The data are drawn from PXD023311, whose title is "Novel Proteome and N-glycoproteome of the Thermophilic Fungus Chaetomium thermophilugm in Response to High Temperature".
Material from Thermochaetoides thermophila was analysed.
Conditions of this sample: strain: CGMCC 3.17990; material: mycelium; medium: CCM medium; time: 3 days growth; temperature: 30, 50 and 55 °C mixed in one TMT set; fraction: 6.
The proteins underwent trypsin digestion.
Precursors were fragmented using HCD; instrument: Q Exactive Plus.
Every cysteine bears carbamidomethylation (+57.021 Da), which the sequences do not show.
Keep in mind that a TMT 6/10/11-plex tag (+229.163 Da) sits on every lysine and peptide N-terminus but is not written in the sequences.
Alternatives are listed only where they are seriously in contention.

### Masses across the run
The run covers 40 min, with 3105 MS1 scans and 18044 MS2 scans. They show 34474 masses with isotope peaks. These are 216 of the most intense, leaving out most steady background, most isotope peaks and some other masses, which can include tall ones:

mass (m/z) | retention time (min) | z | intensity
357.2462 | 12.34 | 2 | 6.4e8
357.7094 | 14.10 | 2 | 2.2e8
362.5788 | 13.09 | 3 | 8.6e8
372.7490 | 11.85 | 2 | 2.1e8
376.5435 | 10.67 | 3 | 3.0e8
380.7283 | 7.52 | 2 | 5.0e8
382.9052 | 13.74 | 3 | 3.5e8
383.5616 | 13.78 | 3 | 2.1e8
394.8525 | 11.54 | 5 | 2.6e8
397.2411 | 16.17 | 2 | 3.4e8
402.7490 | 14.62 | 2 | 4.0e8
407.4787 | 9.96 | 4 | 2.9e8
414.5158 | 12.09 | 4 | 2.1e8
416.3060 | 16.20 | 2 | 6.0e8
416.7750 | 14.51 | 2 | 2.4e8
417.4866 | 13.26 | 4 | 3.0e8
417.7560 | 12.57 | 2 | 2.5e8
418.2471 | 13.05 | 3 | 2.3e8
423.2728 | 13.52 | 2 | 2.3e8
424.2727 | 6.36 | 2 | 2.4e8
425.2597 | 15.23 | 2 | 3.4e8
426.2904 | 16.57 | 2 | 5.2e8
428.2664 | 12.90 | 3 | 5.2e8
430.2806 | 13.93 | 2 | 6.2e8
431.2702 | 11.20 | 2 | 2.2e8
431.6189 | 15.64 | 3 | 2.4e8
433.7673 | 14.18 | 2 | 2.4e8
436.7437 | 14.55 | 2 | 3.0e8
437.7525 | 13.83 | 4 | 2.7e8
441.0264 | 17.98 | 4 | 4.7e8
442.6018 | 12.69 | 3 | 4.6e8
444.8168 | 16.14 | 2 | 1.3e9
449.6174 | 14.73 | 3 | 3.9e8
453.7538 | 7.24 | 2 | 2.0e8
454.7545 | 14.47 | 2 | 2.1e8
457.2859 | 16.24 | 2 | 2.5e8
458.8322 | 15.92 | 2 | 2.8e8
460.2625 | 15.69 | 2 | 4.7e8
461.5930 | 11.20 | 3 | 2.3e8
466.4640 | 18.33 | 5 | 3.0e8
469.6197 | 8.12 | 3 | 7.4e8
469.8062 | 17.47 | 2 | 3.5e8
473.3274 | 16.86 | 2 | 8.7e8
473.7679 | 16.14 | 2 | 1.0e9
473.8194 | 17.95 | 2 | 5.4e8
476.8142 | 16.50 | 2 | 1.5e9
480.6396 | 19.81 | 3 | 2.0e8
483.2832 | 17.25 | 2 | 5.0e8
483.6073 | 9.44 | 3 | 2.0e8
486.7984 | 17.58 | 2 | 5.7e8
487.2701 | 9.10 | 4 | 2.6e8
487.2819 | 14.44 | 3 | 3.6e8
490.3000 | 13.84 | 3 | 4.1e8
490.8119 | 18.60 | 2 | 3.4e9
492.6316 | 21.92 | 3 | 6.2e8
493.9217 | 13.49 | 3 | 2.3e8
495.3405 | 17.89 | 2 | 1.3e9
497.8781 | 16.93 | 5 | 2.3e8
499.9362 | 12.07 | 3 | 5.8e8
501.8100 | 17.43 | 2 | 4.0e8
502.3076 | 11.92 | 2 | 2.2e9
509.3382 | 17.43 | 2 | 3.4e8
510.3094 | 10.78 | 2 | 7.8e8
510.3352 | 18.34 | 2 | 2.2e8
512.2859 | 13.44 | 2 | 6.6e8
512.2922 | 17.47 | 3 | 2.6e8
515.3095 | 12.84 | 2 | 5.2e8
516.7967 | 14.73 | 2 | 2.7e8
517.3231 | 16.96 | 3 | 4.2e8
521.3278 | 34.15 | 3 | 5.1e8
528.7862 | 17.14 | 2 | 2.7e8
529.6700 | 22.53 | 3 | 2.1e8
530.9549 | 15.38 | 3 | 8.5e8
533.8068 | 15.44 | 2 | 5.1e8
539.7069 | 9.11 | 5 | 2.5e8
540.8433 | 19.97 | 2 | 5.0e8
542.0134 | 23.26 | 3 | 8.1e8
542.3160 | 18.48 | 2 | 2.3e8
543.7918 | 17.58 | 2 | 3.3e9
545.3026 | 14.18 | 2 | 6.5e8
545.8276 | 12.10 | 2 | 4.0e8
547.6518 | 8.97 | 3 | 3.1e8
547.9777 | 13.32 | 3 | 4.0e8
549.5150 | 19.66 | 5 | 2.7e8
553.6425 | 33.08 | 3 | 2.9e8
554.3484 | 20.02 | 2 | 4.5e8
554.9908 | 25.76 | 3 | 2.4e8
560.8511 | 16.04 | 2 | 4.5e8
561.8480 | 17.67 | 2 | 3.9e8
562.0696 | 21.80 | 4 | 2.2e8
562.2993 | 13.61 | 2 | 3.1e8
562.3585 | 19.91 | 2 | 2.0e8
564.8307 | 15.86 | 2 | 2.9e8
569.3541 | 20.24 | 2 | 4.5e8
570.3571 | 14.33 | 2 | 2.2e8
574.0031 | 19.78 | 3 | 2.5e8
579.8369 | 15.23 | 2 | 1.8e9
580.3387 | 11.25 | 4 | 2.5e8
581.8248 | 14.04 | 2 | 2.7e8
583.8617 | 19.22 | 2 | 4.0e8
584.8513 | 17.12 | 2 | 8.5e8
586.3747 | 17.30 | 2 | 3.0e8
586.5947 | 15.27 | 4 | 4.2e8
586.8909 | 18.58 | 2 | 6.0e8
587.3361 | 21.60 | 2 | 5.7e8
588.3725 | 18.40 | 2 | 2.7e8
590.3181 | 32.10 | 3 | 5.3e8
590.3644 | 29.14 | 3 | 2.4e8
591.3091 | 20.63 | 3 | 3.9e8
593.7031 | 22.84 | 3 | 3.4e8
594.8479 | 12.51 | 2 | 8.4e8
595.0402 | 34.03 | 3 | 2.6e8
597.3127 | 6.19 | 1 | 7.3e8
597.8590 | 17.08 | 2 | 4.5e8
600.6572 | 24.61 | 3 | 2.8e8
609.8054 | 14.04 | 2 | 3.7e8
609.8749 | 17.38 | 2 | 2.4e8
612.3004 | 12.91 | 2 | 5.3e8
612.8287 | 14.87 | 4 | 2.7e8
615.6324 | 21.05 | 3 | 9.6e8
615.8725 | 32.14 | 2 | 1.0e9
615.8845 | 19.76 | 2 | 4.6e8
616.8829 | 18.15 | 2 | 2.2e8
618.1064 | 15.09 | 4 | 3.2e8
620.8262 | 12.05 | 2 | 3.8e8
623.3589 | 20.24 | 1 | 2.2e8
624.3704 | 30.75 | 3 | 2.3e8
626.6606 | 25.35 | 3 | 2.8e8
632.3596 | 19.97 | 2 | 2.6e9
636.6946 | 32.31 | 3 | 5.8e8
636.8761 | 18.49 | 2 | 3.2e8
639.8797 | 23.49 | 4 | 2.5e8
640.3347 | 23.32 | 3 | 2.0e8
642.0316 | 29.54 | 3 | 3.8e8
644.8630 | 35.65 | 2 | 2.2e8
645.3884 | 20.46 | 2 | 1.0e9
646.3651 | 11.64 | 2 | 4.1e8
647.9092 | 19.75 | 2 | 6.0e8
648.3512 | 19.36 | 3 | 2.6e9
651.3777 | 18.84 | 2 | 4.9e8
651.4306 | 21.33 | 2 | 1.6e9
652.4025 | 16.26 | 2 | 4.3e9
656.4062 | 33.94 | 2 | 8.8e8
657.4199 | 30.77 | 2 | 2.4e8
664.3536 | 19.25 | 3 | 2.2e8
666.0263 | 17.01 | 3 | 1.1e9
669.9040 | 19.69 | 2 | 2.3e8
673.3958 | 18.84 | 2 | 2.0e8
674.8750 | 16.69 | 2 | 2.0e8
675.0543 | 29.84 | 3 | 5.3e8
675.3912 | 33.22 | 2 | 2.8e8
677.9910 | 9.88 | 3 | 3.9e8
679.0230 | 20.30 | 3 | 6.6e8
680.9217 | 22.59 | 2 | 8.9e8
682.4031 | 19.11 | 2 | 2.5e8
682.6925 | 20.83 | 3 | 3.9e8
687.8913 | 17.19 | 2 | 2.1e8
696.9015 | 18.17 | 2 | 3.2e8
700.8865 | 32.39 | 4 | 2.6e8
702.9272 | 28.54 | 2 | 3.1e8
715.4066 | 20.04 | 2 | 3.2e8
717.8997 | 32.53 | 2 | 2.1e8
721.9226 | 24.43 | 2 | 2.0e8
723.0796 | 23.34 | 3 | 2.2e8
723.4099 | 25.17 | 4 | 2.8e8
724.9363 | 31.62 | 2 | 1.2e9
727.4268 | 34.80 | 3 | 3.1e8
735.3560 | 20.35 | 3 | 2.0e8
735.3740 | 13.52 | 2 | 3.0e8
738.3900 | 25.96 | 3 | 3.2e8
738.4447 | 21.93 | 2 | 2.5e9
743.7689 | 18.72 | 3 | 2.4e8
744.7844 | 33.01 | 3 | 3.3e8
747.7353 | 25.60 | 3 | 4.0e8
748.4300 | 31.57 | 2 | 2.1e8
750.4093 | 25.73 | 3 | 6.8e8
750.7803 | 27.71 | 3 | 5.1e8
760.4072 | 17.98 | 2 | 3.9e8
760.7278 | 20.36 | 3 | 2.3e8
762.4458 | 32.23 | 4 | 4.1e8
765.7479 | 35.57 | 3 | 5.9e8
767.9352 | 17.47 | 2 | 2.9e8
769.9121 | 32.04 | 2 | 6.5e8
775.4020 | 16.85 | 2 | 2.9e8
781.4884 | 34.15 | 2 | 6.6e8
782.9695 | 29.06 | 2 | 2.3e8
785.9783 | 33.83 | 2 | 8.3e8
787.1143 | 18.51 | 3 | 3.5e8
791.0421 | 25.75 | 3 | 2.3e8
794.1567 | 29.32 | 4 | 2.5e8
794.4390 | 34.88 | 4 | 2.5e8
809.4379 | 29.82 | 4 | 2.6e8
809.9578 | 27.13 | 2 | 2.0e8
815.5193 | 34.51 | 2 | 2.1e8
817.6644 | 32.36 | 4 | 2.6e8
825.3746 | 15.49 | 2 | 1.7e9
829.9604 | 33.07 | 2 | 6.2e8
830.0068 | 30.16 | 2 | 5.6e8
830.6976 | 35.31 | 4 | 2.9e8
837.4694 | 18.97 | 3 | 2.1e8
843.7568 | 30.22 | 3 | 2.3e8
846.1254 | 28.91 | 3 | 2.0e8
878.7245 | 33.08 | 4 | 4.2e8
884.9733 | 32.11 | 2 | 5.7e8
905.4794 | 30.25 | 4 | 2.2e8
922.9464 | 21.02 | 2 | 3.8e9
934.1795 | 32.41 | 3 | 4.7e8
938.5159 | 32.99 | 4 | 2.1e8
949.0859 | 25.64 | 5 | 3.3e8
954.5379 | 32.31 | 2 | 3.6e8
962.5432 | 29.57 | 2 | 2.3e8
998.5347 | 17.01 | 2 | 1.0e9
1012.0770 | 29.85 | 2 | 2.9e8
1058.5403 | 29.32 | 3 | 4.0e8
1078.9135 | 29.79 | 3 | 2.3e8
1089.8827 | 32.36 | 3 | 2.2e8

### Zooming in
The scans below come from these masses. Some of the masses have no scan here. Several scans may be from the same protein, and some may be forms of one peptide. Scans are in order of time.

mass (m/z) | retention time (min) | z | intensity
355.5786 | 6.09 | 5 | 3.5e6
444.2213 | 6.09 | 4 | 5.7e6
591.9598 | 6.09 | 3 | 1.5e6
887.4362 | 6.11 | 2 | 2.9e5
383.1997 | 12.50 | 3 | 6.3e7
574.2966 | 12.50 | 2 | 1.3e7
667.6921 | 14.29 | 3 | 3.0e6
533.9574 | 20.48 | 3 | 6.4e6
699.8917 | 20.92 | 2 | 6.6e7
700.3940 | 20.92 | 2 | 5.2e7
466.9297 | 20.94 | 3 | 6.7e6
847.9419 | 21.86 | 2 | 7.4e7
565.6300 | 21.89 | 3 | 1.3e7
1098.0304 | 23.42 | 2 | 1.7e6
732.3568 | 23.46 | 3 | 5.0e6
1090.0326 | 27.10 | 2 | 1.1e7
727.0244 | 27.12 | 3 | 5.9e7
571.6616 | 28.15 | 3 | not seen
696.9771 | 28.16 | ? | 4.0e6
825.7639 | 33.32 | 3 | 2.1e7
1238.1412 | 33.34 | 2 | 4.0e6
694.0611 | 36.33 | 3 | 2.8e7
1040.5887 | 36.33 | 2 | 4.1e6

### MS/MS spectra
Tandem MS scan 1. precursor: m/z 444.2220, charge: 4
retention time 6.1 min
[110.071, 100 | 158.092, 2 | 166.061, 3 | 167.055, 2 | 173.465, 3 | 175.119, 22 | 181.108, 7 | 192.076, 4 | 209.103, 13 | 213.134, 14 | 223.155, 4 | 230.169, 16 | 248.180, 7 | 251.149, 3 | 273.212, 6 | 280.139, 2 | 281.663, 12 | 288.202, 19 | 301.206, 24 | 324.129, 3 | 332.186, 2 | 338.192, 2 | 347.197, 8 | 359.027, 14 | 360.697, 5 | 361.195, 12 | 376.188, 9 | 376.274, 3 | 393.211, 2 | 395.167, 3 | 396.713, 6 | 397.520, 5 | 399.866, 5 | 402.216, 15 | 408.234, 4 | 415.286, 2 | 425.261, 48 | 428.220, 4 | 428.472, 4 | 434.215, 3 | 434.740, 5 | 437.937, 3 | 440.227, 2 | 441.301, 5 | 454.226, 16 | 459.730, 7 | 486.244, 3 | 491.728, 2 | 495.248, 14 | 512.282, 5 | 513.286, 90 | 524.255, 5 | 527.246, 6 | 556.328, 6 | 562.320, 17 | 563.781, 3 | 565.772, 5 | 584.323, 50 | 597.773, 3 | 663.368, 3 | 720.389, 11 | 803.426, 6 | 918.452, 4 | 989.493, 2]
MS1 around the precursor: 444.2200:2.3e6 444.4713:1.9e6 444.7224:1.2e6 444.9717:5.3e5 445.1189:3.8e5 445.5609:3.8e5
Plausible peptides: {"APDAHADM(+15.99)GTHHIR": "99%"}
Annotated peaks: imm(H) = 110.071; y1-NH3 = 158.092; y1 = 175.119; internal AH-CO = 181.108; internal AH = 209.103; y3²⁺ = 213.134; internal HI-CO = 223.155; whole tag = 230.169; internal HI = 251.149; a1 = 273.212; internal AHA = 280.139; y4²⁺ = 281.663; y2 = 288.202; b1 = 301.206; internal DAH = 324.129; y5²⁺ = 332.186; y6²⁺ = 360.697; b5²⁺ = 361.195; internal DAHA = 395.167; b6²⁺ = 396.713; y10³⁺ = 397.520; y7-CH4SO²⁺ = 402.216; y3-NH3 = 408.234; y3 = 425.261; parent-CH4SO⁴⁺ = 428.220; parent-CH4SO⁴⁺ isotope = 428.472; y7²⁺ = 434.215; b7²⁺ = 454.226; y8-CH4SO²⁺ = 459.730; y8²⁺ = 491.728; y9-CH4SO²⁺ = 495.248; b3 = 513.286; y9²⁺ = 527.246; a4 = 556.328; y4 = 562.320; b4 = 584.323; b10-H2O²⁺ = 597.773; y5 = 663.368; y6 = 720.389; y7-CH4SO = 803.426; y8-CH4SO = 918.452; y9-CH4SO = 989.493

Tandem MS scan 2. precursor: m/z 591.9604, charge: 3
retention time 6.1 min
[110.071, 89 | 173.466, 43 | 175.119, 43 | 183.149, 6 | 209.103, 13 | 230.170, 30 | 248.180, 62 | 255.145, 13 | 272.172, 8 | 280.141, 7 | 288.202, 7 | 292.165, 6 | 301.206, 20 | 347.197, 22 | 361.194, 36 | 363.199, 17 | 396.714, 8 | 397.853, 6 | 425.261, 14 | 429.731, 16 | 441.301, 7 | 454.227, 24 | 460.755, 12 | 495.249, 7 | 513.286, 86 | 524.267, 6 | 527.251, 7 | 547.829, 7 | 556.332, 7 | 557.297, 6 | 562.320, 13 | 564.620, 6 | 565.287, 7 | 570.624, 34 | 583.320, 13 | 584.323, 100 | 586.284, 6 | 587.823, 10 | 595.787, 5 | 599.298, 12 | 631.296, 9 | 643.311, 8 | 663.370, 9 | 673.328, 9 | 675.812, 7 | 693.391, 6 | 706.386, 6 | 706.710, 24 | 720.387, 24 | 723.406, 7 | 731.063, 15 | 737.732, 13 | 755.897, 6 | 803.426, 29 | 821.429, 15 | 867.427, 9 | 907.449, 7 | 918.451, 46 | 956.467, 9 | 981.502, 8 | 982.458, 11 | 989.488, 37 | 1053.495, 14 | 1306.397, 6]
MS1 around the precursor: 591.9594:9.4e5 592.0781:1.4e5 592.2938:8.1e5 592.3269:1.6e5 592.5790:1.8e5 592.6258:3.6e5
Same neutral mass as scan 1, at another charge and at about the same time. Recurring here: scan 1's b7²⁺, y1, y2, y3, y4, y5, y6 and y9²⁺.
Plausible peptides: {"APDAHADM(+15.99)GTHHIR": "99%"}
Annotated peaks: imm(H) = 110.071; y1 = 175.119; internal AH = 209.103; whole tag = 230.170; internal AHA = 280.141; y2 = 288.202; b1 = 301.206; b5²⁺ = 361.194; b6²⁺ = 396.714; y3 = 425.261; b7²⁺ = 454.227; y9-CH4SO²⁺ = 495.249; b3 = 513.286; y9²⁺ = 527.251; a4 = 556.332; y4 = 562.320; parent-CH4SO³⁺ = 570.624; b4 = 584.323; parent-NH3³⁺ = 586.284; y10²⁺ = 595.787; y11-CH4SO²⁺ = 599.298; y11²⁺ = 631.296; y5 = 663.370; y6 = 720.387; y7-CH4SO = 803.426; y7 = 867.427; b7 = 907.449; y8-CH4SO = 918.451; y8 = 982.458; y9-CH4SO = 989.488; y9 = 1053.495

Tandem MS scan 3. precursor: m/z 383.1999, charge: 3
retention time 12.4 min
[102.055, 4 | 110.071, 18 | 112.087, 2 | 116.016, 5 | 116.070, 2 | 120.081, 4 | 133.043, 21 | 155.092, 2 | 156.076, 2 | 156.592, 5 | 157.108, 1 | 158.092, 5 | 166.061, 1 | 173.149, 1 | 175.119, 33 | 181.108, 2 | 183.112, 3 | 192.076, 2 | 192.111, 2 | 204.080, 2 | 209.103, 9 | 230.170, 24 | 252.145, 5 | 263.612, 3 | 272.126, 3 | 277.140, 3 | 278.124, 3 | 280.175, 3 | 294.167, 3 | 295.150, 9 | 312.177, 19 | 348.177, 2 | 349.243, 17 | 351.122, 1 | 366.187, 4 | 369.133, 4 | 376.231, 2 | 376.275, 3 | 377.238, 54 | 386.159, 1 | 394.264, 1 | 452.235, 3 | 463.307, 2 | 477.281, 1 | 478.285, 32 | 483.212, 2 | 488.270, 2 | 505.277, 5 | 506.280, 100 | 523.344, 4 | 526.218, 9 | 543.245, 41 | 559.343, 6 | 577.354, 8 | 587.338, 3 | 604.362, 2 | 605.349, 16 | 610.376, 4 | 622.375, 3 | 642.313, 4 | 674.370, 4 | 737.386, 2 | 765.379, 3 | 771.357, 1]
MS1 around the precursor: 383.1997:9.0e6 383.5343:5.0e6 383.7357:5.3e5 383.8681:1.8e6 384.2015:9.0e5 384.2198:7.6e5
Plausible peptides: {"FEVCAHR": "99%"}
Annotated peaks: imm(E) = 102.055; imm(H) = 110.071; imm(R-NH3) = 112.087; imm(F) = 120.081; imm(C(cam)) = 133.043; y2²⁺ = 156.592; y1-H2O = 157.108; y1-NH3 = 158.092; y1 = 175.119; internal AH-CO = 181.108; y3²⁺ = 192.111; internal AH = 209.103; whole tag = 230.170; y4-NH3²⁺ = 263.612; y4²⁺ = 272.126; y2-H2O = 294.167; y2-NH3 = 295.150; y2 = 312.177; a1 = 349.243; y3-NH3 = 366.187; internal CAH = 369.133; b1 = 377.238; a2 = 478.285; b2-H2O = 488.270; b2 = 506.280; y4-NH3 = 526.218; y4 = 543.245; a3 = 577.354; b3-H2O = 587.338; b3 = 605.349; y5 = 642.313; a4 = 737.386; b4 = 765.379; y6 = 771.357

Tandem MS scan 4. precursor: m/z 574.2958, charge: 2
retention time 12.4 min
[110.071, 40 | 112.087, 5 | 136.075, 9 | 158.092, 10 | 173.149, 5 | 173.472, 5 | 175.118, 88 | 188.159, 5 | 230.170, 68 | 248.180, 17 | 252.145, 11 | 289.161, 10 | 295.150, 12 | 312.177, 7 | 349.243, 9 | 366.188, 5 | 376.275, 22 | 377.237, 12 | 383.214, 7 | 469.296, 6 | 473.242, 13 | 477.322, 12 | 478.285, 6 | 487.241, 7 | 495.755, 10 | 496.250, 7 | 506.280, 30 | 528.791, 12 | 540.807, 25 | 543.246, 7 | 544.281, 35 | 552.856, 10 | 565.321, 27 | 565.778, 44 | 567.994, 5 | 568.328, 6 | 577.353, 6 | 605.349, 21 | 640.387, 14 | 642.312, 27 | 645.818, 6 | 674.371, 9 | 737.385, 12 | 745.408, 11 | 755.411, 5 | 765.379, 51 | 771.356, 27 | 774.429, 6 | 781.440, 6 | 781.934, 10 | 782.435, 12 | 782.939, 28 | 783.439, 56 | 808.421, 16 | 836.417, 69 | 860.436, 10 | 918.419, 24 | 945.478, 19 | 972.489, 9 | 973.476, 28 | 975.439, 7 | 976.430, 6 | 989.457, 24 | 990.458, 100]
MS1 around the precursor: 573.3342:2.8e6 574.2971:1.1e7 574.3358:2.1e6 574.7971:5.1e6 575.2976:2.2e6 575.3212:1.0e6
The same neutral mass as scan 3, at another charge and at about the same time. Shared peaks include scan 3's b2, b3, b4, y1, y2, y4, y5 and y6.
Plausible peptides: {"FEVCAHR": "99%"}
Annotated peaks: imm(H) = 110.071; imm(R-NH3) = 112.087; y1-NH3 = 158.092; y1 = 175.118; whole tag = 230.170; y2-NH3 = 295.150; y2 = 312.177; a1 = 349.243; y3-NH3 = 366.188; b1 = 377.237; y3 = 383.214; a2 = 478.285; b6²⁺ = 487.241; b2 = 506.280; y4 = 543.246; parent-NH3²⁺ = 565.778; a3 = 577.353; b3 = 605.349; y5 = 642.312; a4 = 737.385; b4 = 765.379; y6 = 771.356; a5 = 808.421; b5 = 836.417; a6 = 945.478; b6 = 973.476

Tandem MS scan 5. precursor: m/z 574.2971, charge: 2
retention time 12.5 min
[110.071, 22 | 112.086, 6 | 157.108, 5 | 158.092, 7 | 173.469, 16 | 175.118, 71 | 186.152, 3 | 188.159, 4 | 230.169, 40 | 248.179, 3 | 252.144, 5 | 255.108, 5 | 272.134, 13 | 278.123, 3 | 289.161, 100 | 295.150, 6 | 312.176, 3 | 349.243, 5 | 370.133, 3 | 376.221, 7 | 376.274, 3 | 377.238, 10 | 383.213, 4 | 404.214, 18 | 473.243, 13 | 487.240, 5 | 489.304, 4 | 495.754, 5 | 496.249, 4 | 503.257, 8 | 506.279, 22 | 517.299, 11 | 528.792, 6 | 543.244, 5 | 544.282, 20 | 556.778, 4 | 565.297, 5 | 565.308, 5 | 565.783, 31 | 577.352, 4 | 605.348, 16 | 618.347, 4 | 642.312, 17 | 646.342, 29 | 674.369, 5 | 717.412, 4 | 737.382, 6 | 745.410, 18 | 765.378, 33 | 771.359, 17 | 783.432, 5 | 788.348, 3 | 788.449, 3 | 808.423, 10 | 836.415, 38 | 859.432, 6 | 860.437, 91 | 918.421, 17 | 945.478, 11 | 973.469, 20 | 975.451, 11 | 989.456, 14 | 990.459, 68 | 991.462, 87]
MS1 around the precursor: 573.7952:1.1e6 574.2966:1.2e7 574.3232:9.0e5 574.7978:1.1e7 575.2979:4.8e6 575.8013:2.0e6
Same neutral mass as scan 3, in a different charge state and at about the same time. The peaks in common include that scan's b2, b3, b4, y1, y2, y4, y5 and y6.
Plausible peptides: {"FEVCAHR": "99%"}
Annotated peaks: imm(H) = 110.071; imm(R-NH3) = 112.086; y1-H2O = 157.108; y1-NH3 = 158.092; y1 = 175.118; whole tag = 230.169; y2-NH3 = 295.150; y2 = 312.176; a1 = 349.243; b1 = 377.238; y3 = 383.213; b6²⁺ = 487.240; b2 = 506.279; y4 = 543.244; parent-NH3²⁺ = 565.783; a3 = 577.352; b3 = 605.348; y5 = 642.312; a4 = 737.382; b4 = 765.378; y6 = 771.359; a5 = 808.423; b5 = 836.415; a6 = 945.478; b6 = 973.469

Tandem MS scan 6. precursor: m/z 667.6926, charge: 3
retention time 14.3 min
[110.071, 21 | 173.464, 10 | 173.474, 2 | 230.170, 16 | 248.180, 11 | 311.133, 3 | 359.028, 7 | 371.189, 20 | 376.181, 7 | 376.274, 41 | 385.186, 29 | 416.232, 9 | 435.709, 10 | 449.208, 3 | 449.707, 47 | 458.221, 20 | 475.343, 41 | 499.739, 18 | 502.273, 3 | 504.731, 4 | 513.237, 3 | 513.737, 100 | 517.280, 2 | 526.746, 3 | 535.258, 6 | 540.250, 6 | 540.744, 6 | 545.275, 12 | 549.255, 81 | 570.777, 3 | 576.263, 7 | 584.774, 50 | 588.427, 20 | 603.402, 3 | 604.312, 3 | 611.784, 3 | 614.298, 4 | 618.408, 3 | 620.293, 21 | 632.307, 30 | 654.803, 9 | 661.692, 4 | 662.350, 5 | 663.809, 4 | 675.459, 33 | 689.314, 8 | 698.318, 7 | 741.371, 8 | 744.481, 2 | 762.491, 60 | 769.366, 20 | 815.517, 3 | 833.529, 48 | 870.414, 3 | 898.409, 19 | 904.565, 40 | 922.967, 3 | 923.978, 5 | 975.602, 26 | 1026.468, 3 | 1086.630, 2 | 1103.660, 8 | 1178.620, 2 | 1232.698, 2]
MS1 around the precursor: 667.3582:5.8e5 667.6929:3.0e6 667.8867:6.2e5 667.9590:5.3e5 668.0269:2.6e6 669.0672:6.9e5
Plausible peptides: {"ADESHEQAAASSLVK": "99%"}
Annotated peaks: imm(H) = 110.071; whole tag = 230.170; b5-H2O²⁺ = 376.181; y1 = 376.274; b5²⁺ = 385.186; b2 = 416.232; b6²⁺ = 449.707; y2 = 475.343; b7-H2O²⁺ = 504.731; b7²⁺ = 513.737; a3 = 517.280; b8-H2O²⁺ = 540.250; b8-NH3²⁺ = 540.744; b3 = 545.275; b8²⁺ = 549.255; b9-NH3²⁺ = 576.263; b9²⁺ = 584.774; y3 = 588.427; a4 = 604.312; b10-NH3²⁺ = 611.784; b4-H2O = 614.298; b10²⁺ = 620.293; b4 = 632.307; b11-H2O²⁺ = 654.803; parent-H2O³⁺ = 661.692; b11²⁺ = 663.809; y4 = 675.459; b12-H2O²⁺ = 698.318; a5 = 741.371; y5-H2O = 744.481; y5 = 762.491; b5 = 769.366; y6-H2O = 815.517; y6 = 833.529; a6 = 870.414; b6 = 898.409; y7 = 904.565; y8 = 975.602; b7 = 1026.468; y9-NH3 = 1086.630; y9 = 1103.660; y10 = 1232.698

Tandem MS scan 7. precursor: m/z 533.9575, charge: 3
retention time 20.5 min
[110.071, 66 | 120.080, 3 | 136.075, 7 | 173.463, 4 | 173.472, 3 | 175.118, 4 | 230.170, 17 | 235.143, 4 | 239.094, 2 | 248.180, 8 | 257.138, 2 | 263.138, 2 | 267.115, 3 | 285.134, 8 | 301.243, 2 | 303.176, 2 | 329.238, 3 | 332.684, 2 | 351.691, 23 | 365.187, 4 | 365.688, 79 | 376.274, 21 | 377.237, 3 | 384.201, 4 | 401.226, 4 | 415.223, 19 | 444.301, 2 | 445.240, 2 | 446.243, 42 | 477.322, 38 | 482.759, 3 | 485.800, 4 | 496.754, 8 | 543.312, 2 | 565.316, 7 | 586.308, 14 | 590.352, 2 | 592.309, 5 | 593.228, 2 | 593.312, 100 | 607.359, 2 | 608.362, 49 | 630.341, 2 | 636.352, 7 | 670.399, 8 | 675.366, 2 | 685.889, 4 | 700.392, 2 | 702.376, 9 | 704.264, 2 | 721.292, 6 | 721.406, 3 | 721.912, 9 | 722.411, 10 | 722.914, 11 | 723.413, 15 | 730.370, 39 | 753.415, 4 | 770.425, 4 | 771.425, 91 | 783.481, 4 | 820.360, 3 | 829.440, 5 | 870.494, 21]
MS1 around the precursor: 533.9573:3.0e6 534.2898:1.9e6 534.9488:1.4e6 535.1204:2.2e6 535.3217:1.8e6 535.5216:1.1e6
Plausible peptides: {"TDFHVYMTK": "99%"}
Annotated peaks: imm(H) = 110.071; imm(F) = 120.080; imm(Y) = 136.075; whole tag = 230.170; internal VY-CO = 235.143; internal FH-CO = 257.138; internal VY = 263.138; internal FH = 285.134; b4²⁺ = 365.688; y1 = 376.274; internal FHV = 384.201; b5²⁺ = 415.223; b2 = 446.243; y2 = 477.322; b6²⁺ = 496.754; a3 = 565.316; y3-H2O = 590.352; b3 = 593.312; y3 = 608.362; a4 = 702.376; b4 = 730.370; y4-H2O = 753.415; y4 = 771.425; b5 = 829.440; y5 = 870.494

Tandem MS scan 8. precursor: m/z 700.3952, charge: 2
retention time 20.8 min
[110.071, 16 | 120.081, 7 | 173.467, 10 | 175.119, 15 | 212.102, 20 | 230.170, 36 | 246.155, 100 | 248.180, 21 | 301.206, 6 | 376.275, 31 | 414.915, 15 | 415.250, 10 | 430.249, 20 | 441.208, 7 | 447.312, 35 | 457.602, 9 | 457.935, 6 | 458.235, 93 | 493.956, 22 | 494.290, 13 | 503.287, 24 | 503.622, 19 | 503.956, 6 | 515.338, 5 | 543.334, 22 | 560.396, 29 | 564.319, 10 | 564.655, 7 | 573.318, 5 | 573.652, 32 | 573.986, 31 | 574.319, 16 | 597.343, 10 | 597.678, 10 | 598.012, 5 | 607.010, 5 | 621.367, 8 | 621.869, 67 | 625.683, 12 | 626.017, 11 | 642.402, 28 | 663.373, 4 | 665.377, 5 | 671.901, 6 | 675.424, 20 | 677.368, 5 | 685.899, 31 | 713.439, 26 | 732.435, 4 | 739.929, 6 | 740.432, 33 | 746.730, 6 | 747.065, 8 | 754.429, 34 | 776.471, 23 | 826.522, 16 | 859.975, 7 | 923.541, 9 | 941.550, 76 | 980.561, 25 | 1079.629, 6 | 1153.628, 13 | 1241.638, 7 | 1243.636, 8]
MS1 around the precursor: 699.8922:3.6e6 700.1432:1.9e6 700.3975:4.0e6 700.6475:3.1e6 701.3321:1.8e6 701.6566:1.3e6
Plausible peptides: {"AEIVAIDPDAR picked at isotope +1": "99%"}
Annotated peaks: y1 = 175.119; whole tag = 230.170; y2 = 246.155; b1 = 301.206; b2 = 430.249; y4-NH3 = 441.208; y4 = 458.235; a3 = 515.338; b3 = 543.334; b4 = 642.402; b5 = 713.439; b6 = 826.522; b7-H2O = 923.541; b7 = 941.550; b9 = 1153.628

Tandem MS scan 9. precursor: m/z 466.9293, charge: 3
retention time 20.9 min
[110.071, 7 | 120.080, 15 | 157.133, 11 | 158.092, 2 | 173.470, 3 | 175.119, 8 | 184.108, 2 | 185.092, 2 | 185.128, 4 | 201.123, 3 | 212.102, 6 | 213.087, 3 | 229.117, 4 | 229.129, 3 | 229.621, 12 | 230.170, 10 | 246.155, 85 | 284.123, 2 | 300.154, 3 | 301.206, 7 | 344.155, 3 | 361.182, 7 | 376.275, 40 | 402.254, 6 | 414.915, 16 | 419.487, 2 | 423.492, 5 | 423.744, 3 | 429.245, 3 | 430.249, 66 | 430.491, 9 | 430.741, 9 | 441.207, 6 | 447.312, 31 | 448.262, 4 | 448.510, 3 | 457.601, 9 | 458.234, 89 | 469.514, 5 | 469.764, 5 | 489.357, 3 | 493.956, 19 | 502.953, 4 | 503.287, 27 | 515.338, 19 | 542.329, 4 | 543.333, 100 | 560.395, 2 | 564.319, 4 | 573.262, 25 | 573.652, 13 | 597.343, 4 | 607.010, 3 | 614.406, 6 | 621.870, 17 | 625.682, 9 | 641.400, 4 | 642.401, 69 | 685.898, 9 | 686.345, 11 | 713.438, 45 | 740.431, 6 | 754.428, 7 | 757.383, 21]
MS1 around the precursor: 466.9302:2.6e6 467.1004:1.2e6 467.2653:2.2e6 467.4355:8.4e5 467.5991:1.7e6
Plausible peptides: {"AEIVAIDPDAR": "99%"}
Annotated peaks: internal AI-CO = 157.133; y1-NH3 = 158.092; y1 = 175.119; internal DP-CO = 185.092; internal AI = 185.128; internal ID-CO = 201.123; internal DP = 213.087; internal ID = 229.117; y2-NH3 = 229.129; y4²⁺ = 229.621; whole tag = 230.170; y2 = 246.155; internal PDA = 284.123; internal AID = 300.154; b1 = 301.206; y3-NH3 = 344.155; y3 = 361.182; a2 = 402.254; b2 = 430.249; y4-NH3 = 441.207; y4 = 458.234; a3 = 515.338; b3 = 543.333; y5 = 573.262; a4 = 614.406; b4 = 642.401; y6 = 686.345; b5 = 713.438; y7 = 757.383

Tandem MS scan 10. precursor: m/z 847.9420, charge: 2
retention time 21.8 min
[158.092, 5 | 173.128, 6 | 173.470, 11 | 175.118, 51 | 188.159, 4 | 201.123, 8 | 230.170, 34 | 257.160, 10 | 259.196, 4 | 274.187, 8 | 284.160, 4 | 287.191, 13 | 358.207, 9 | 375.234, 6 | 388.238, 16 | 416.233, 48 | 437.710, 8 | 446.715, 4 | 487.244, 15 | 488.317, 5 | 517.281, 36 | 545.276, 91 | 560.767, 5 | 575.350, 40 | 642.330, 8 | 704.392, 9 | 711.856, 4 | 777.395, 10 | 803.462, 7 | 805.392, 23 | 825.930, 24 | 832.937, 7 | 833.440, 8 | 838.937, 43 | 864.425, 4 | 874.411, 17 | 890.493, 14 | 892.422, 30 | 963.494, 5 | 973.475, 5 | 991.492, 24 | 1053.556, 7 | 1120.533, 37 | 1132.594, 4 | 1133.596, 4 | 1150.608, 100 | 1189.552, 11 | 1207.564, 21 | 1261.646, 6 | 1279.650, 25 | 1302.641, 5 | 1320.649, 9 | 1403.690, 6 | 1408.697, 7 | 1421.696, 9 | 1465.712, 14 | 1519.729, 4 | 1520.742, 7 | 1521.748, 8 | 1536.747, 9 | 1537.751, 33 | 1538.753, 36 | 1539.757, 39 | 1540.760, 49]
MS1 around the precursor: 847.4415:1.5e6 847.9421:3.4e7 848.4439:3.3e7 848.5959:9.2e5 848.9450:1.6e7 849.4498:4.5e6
Plausible peptides: {"GEEPYSVESLTVR": "99%"}
Annotated peaks: y1-NH3 = 158.092; internal SL-CO = 173.128; y1 = 175.118; internal SL = 201.123; whole tag = 230.170; y2-NH3 = 257.160; a1 = 259.196; y2 = 274.187; b1 = 287.191; y3-NH3 = 358.207; y3 = 375.234; a2 = 388.238; b2 = 416.233; y4 = 488.317; a3 = 517.281; b3 = 545.276; y5 = 575.350; b4 = 642.330; y6 = 704.392; a5 = 777.395; y7 = 803.462; b5 = 805.392; parent-H2O²⁺ = 838.937; a6 = 864.425; b6-H2O = 874.411; y8 = 890.493; b6 = 892.422; a7 = 963.494; b7-H2O = 973.475; b7 = 991.492; y9 = 1053.556; b8 = 1120.533; y10-H2O = 1132.594; y10-H2O isotope = 1133.596; y10 = 1150.608; b9-H2O = 1189.552; b9 = 1207.564; y11-H2O = 1261.646; y11 = 1279.650; b10-H2O = 1302.641; b10 = 1320.649; b11-H2O = 1403.690; y12 = 1408.697; b11 = 1421.696

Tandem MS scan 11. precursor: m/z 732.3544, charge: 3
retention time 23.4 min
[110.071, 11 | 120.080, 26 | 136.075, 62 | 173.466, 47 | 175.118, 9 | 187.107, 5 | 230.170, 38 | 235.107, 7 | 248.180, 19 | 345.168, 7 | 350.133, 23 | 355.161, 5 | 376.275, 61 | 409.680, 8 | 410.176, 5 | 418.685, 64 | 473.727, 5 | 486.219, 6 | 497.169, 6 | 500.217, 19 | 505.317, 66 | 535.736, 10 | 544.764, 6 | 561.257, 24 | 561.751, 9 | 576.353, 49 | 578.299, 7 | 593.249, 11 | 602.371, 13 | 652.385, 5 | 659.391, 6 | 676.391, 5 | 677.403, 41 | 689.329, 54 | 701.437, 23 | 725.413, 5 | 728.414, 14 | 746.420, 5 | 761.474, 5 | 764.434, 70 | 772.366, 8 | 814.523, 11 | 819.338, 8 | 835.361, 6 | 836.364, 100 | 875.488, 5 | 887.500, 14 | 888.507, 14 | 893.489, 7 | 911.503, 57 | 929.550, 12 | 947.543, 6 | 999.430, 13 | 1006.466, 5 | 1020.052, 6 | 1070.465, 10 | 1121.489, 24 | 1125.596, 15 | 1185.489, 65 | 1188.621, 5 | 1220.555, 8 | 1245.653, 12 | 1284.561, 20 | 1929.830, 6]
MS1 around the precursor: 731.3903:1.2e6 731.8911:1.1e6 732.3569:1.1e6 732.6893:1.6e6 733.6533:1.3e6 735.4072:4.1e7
Plausible peptides: {"ESDQM(+15.99)YADVFSTAEK": "99%"}
Annotated peaks: imm(F) = 120.080; imm(Y) = 136.075; whole tag = 230.170; internal YA = 235.107; internal YAD = 350.133; y1 = 376.275; internal M(+15.99)YAD = 497.169; y2 = 505.317; y3 = 576.353; y4-H2O = 659.391; y4 = 677.403; b4 = 689.329; y5-H2O = 746.420; y5 = 764.434; b5-CH4SO = 772.366; b5-NH3 = 819.338; b5 = 836.364; y6-H2O = 893.489; y6 = 911.503; b6 = 999.430; b7-CH4SO = 1006.466; b7 = 1070.465; b8-CH4SO = 1121.489; y8 = 1125.596; b8 = 1185.489; b9-CH4SO = 1220.555; b9 = 1284.561

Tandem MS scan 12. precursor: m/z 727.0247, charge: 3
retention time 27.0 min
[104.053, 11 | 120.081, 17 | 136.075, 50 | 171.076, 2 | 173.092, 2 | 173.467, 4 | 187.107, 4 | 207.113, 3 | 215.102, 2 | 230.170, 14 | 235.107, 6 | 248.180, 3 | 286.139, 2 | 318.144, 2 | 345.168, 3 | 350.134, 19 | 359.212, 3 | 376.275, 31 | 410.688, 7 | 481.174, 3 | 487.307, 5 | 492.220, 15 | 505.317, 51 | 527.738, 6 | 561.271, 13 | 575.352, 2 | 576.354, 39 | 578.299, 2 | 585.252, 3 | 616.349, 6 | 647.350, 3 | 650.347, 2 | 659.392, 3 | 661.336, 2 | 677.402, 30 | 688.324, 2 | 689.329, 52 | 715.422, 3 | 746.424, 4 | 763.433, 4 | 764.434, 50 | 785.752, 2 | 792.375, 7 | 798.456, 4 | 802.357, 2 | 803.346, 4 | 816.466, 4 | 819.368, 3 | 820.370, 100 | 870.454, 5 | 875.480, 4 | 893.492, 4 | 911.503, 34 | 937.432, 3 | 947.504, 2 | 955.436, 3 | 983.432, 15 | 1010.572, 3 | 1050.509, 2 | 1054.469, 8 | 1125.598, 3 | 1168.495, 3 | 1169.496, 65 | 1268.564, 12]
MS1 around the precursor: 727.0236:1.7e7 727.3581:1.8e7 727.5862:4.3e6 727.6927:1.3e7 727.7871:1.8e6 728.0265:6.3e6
Against scan 11, this peptide measures about 15.99 Da lighter. Shared peaks include that scan's b4, y1, y2, y3, y4, y5, y6 and y8. Moved by the same mass: scan 11's b5 to 820.370, b6 to 983.432, b7 to 1054.469, b8 to 1169.496, b9 to 1268.564.
Plausible peptides: {"ESDQMYADVFSTAEK": "99%"}
Annotated peaks: imm(M) = 104.053; imm(F) = 120.081; imm(Y) = 136.075; internal TA = 173.092; internal DV-CO = 187.107; internal YA-CO = 207.113; internal DV = 215.102; whole tag = 230.170; internal YA = 235.107; internal ADV = 286.139; internal YAD = 350.134; b1 = 359.212; y1 = 376.275; internal MYAD = 481.174; y2-H2O = 487.307; y2 = 505.317; b3 = 561.271; y3 = 576.354; y4-H2O = 659.392; a4 = 661.336; y4 = 677.402; b4 = 689.329; y5-H2O = 746.424; y5 = 764.434; a5 = 792.375; b5-H2O = 802.357; b5-NH3 = 803.346; b5 = 820.370; y6-H2O = 893.492; y6 = 911.503; a6 = 955.436; b6 = 983.432; y7 = 1010.572; b7 = 1054.469; y8 = 1125.598; b8 = 1169.496; b9 = 1268.564

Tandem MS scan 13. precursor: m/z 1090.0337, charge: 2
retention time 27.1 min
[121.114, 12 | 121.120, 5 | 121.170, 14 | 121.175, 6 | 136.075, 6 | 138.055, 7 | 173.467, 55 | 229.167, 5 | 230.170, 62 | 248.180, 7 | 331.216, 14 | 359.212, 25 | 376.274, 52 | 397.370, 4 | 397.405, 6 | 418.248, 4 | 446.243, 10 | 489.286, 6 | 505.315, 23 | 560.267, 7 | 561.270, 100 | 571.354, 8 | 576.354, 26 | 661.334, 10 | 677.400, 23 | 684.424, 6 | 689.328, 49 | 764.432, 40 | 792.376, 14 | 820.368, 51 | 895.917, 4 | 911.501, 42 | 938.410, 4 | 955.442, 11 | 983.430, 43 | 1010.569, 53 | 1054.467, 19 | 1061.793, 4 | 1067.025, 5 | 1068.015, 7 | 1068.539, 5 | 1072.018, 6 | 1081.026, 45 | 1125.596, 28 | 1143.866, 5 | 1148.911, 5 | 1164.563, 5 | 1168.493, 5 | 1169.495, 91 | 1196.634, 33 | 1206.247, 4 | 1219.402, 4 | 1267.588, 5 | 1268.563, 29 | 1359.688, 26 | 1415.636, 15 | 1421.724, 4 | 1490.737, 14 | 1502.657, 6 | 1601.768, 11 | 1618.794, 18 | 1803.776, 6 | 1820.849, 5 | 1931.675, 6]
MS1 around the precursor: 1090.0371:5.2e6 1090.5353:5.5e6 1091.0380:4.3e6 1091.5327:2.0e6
Same neutral mass as scan 12, in a different charge state and at about the same time. The peaks in common include that scan's y1, y2, y3, y4, y5, y6, y7 and y8.
Plausible peptides: {"ESDQMYADVFSTAEK": "99%"}
Annotated peaks: imm(Y) = 136.075; whole tag = 230.170; a1 = 331.216; b1 = 359.212; y1 = 376.274; a2 = 418.248; b2 = 446.243; y2 = 505.315; b3 = 561.270; y3 = 576.354; a4 = 661.334; y4 = 677.400; b4 = 689.328; y5 = 764.432; a5 = 792.376; b5 = 820.368; y6 = 911.501; a6 = 955.442; b6 = 983.430; y7 = 1010.569; b7 = 1054.467; parent-H2O²⁺ = 1081.026; y8 = 1125.596; b8 = 1169.495; y9 = 1196.634; b9 = 1268.563; y10 = 1359.688; b10 = 1415.636; y11 = 1490.737; b11 = 1502.657; y12-NH3 = 1601.768; y12 = 1618.794; b14 = 1803.776; y14 = 1820.849

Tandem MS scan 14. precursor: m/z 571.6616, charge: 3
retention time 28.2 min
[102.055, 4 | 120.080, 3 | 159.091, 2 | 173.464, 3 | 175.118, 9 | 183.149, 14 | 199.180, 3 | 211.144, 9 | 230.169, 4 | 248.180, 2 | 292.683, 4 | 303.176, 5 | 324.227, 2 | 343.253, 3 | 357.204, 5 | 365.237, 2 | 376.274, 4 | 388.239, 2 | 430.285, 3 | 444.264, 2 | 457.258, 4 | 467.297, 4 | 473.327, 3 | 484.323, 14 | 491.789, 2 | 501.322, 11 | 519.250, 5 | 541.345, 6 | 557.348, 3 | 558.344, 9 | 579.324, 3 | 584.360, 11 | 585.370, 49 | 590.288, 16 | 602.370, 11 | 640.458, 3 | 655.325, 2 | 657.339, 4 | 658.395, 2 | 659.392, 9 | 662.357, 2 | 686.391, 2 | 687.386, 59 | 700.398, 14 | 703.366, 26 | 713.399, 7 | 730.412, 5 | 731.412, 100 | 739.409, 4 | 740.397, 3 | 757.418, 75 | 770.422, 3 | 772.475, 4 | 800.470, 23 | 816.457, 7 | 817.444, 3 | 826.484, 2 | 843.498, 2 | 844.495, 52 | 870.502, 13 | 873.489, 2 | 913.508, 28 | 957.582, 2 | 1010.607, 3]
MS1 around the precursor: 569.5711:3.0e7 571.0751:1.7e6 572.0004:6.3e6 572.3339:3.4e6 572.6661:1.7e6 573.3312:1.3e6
Plausible peptides: {"ASLGEIPILASEQR": "99%"}
Annotated peaks: imm(E) = 102.055; y1 = 175.118; whole tag = 230.169; y2 = 303.176; internal IPI = 324.227; b2 = 388.239; y8²⁺ = 457.258; a3 = 473.327; b3 = 501.322; y4 = 519.250; b4 = 558.344; y5 = 590.288; a5 = 659.392; b5 = 687.386; y6 = 703.366; a6 = 772.475; b6 = 800.470; y7 = 816.457; y8 = 913.508; b8 = 1010.607

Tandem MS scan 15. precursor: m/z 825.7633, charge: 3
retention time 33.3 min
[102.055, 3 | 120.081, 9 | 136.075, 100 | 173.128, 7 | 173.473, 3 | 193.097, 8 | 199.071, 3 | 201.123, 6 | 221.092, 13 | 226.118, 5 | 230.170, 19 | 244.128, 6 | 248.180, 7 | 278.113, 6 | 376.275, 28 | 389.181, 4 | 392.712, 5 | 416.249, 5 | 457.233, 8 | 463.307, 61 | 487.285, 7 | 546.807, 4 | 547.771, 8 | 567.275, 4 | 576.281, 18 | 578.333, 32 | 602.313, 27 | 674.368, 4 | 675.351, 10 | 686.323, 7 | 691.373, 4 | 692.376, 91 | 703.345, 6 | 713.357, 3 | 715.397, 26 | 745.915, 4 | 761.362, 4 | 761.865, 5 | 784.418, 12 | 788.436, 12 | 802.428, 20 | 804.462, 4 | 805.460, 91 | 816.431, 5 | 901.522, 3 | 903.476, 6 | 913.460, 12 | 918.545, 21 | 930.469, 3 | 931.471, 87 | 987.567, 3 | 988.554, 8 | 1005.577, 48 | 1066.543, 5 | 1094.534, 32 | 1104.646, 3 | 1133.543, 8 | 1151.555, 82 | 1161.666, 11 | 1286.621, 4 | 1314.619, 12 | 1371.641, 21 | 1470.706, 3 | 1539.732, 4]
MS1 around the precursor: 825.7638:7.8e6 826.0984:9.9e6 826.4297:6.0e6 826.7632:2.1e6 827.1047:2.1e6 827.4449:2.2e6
Plausible peptides: {"WADLSEYGYGVSILNDSK": "99%"}
Annotated peaks: imm(E) = 102.055; imm(Y) = 136.075; internal LS-CO = 173.128; internal YG-CO = 193.097; internal LS = 201.123; internal YG = 221.092; internal GVS-H2O = 226.118; whole tag = 230.170; internal GVS = 244.128; internal GYG = 278.113; y1 = 376.275; b1 = 416.249; y2 = 463.307; b2 = 487.285; y3 = 578.333; b3 = 602.313; y4-H2O = 674.368; y4-NH3 = 675.351; y11²⁺ = 691.373; y4 = 692.376; b4 = 715.397; b5-H2O = 784.418; y5-NH3 = 788.436; b5 = 802.428; y5 = 805.460; y6-NH3 = 901.522; a6 = 903.476; b6-H2O = 913.460; y6 = 918.545; b6 = 931.471; y7-H2O = 987.567; y7-NH3 = 988.554; y7 = 1005.577; a7 = 1066.543; b7 = 1094.534; y8 = 1104.646; b8-H2O = 1133.543; b8 = 1151.555; y9 = 1161.666; a9 = 1286.621; b9 = 1314.619; b10 = 1371.641; b11 = 1470.706; b12-H2O = 1539.732

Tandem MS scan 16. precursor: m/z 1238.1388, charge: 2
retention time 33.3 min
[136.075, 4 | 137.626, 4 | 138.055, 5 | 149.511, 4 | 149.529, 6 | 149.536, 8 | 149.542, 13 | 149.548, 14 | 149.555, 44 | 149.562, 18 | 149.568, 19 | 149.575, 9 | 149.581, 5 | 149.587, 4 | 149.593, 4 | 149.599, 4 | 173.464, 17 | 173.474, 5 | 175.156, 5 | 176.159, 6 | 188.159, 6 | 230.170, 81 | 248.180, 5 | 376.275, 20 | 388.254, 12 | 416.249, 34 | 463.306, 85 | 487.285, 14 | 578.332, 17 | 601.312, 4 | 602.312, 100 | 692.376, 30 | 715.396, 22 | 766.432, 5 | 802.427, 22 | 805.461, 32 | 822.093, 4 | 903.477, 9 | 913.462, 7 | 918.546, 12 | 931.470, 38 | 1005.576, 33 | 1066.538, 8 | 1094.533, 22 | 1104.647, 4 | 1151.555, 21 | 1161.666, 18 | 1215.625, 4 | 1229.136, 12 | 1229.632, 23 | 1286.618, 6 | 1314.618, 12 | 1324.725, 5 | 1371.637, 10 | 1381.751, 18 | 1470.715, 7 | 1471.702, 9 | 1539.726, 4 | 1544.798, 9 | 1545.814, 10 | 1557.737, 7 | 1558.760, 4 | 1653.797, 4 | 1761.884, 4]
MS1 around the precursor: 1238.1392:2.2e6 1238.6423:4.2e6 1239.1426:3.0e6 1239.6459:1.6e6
Same neutral mass as scan 15, at another charge and at about the same time. Recurring here: scan 15's y2, y3, y4, y5, y6, y7, y8 and y9.
Plausible peptides: {"WADLSEYGYGVSILNDSK": "99%"}
Annotated peaks: imm(Y) = 136.075; whole tag = 230.170; y1 = 376.275; a1 = 388.254; b1 = 416.249; y2 = 463.306; b2 = 487.285; y3 = 578.332; b3 = 602.312; y4 = 692.376; b4 = 715.396; b5 = 802.427; y5 = 805.461; a6 = 903.477; b6-H2O = 913.462; y6 = 918.546; b6 = 931.470; y7 = 1005.576; a7 = 1066.538; b7 = 1094.533; y8 = 1104.647; b8 = 1151.555; y9 = 1161.666; parent-H2O²⁺ = 1229.136; parent-NH3²⁺ = 1229.632; a9 = 1286.618; b9 = 1314.618; y10 = 1324.725; b10 = 1371.637; y11 = 1381.751; b11 = 1470.715; b12-H2O = 1539.726; b12 = 1557.737

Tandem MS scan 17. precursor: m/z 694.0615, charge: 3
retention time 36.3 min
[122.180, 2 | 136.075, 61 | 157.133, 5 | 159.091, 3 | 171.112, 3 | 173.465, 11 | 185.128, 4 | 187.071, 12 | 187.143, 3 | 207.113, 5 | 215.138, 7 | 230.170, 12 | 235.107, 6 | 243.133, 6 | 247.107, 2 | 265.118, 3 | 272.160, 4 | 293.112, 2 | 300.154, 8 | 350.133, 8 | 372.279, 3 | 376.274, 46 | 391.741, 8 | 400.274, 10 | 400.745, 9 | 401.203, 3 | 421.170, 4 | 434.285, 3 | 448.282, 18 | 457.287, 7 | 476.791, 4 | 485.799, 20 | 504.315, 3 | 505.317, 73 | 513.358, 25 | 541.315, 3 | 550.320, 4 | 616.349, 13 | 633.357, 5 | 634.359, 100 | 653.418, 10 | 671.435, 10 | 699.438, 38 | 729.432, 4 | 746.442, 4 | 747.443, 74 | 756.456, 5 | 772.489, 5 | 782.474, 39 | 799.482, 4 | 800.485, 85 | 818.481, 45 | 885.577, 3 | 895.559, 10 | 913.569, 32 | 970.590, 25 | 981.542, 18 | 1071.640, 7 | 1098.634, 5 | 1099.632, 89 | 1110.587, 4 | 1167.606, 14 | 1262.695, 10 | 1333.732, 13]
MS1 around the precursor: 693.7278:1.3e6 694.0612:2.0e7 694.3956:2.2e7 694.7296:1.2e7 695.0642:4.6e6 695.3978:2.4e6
Plausible peptides: {"GILWTIGEYALEEK": "99%"}
Annotated peaks: imm(Y) = 136.075; internal AL-CO = 157.133; imm(W) = 159.091; internal IG = 171.112; internal AL = 185.128; internal GE = 187.071; internal TI-CO = 187.143; internal YA-CO = 207.113; internal TI = 215.138; whole tag = 230.170; internal YA = 235.107; internal LE = 243.133; internal EY-CO = 265.118; internal TIG = 272.160; internal EY = 293.112; internal IGE = 300.154; internal GEY = 350.133; a2 = 372.279; y1 = 376.274; b2 = 400.274; internal TIGE = 401.203; internal GEYA = 421.170; y2 = 505.317; b3 = 513.358; y3-H2O = 616.349; y3 = 634.359; b4 = 699.438; y4-H2O = 729.432; y4 = 747.443; a5 = 772.489; b5-H2O = 782.474; b5 = 800.485; y5 = 818.481; a6 = 885.577; b6-H2O = 895.559; b6 = 913.569; b7 = 970.590; y6 = 981.542; a8 = 1071.640; b8 = 1099.632; y7 = 1110.587; y8 = 1167.606; b9 = 1262.695; b10 = 1333.732

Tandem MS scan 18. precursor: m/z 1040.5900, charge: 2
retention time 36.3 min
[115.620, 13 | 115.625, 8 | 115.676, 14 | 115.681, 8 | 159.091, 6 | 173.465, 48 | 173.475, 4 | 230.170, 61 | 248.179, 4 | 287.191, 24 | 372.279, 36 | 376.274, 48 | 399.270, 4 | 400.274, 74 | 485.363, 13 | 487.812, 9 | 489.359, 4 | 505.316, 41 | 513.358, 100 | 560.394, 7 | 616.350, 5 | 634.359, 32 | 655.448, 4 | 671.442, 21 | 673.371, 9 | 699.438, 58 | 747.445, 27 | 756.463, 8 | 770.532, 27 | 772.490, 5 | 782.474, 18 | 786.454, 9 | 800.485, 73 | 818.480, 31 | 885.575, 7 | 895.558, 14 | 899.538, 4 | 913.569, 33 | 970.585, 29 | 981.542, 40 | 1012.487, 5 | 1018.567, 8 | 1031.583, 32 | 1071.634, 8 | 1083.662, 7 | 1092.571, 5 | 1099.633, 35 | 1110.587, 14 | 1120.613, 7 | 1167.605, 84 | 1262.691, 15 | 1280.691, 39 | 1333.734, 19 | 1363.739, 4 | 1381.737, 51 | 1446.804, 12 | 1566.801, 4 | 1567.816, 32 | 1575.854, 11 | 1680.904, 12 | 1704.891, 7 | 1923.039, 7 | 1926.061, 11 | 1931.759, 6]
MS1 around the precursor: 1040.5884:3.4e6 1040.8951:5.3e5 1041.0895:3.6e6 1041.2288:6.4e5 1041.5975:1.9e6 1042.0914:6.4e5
Same neutral mass as scan 17, in a different charge state and at about the same time. Shared peaks include that scan's y1, y2, y3, y4, y5, y6, y7 and y8.
Plausible peptides: {"GILWTIGEYALEEK": "99%"}
Annotated peaks: imm(W) = 159.091; whole tag = 230.170; b1 = 287.191; a2 = 372.279; y1 = 376.274; b2 = 400.274; a3 = 485.363; y2 = 505.316; b3 = 513.358; y3-H2O = 616.350; y3 = 634.359; a4 = 671.442; b4 = 699.438; y4 = 747.445; a5 = 772.490; b5-H2O = 782.474; b5 = 800.485; y5 = 818.480; a6 = 885.575; b6-H2O = 895.558; b6 = 913.569; b7 = 970.585; y6 = 981.542; parent-H2O²⁺ = 1031.583; a8 = 1071.634; y7-H2O = 1092.571; b8 = 1099.633; y7 = 1110.587; y8 = 1167.605; b9 = 1262.691; y9 = 1280.691; b10 = 1333.734; y10-H2O = 1363.739; y10 = 1381.737; b11 = 1446.804; y11 = 1567.816; b12 = 1575.854; y12 = 1680.904; b13 = 1704.891

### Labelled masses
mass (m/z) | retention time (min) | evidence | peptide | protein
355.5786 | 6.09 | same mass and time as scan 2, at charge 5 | APDAHADM(+15.99)GTHHIR | Alpha-mannosidase (G0SGP6)
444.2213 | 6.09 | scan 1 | APDAHADM(+15.99)GTHHIR | Alpha-mannosidase (G0SGP6)
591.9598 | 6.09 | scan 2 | APDAHADM(+15.99)GTHHIR | Alpha-mannosidase (G0SGP6)
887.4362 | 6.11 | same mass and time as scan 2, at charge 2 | APDAHADM(+15.99)GTHHIR | Alpha-mannosidase (G0SGP6)
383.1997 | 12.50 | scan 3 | FEVCAHR | Alpha-mannosidase (G0SGP6)
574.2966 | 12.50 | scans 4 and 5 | FEVCAHR | Alpha-mannosidase (G0SGP6)
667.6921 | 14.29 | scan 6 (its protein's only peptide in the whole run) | ADESHEQAAASSLVK | Uncharacterized protein (G0S452) (rests on one peptide)
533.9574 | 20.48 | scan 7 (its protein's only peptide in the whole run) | TDFHVYMTK | Aspartate aminotransferase (G0S4M3) (rests on one peptide)
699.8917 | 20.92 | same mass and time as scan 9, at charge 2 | AEIVAIDPDAR | Alpha-mannosidase (G0SGP6)
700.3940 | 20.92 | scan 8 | AEIVAIDPDAR picked at isotope +1 | Alpha-mannosidase (G0SGP6)
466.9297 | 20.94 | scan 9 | AEIVAIDPDAR | Alpha-mannosidase (G0SGP6)
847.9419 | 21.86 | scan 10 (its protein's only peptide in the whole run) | GEEPYSVESLTVR | Small nuclear ribonucleoprotein Sm D1 (G0RZL0) (rests on one peptide)
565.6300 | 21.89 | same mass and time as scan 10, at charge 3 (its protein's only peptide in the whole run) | GEEPYSVESLTVR | Small nuclear ribonucleoprotein Sm D1 (G0RZL0) (rests on one peptide)
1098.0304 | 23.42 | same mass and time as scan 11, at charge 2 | ESDQM(+15.99)YADVFSTAEK | Alpha-mannosidase (G0SGP6)
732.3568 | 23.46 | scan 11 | ESDQM(+15.99)YADVFSTAEK | Alpha-mannosidase (G0SGP6)
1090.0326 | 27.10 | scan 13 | ESDQMYADVFSTAEK | Alpha-mannosidase (G0SGP6)
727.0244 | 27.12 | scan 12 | ESDQMYADVFSTAEK | Alpha-mannosidase (G0SGP6)
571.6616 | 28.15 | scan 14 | ASLGEIPILASEQR | Coatomer subunit beta (G0S6G7)
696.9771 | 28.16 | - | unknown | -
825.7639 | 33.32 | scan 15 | WADLSEYGYGVSILNDSK | Alpha-mannosidase (G0SGP6)
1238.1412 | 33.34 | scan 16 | WADLSEYGYGVSILNDSK | Alpha-mannosidase (G0SGP6)
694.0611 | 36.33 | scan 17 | GILWTIGEYALEEK | Coatomer subunit beta (G0S6G7)
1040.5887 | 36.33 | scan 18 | GILWTIGEYALEEK | Coatomer subunit beta (G0S6G7)

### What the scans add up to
- Scans 1, 2, 3, 4, 5, 8, 9, 11, 12, 13, 15 and 16: 5 peptides of Alpha-mannosidase (CTHT_0067100, G0SGP6, Chaetomium thermophilum). These scans cover residues 201-211, 628-642, 880-904 and 924-937 of its 1079 residues.
- Scans 14, 17 and 18: 2 peptides of Coatomer subunit beta (CTHT_0034860, G0S6G7, Chaetomium thermophilum). These scans cover residues 453-466 and 477-490 of its 959 residues.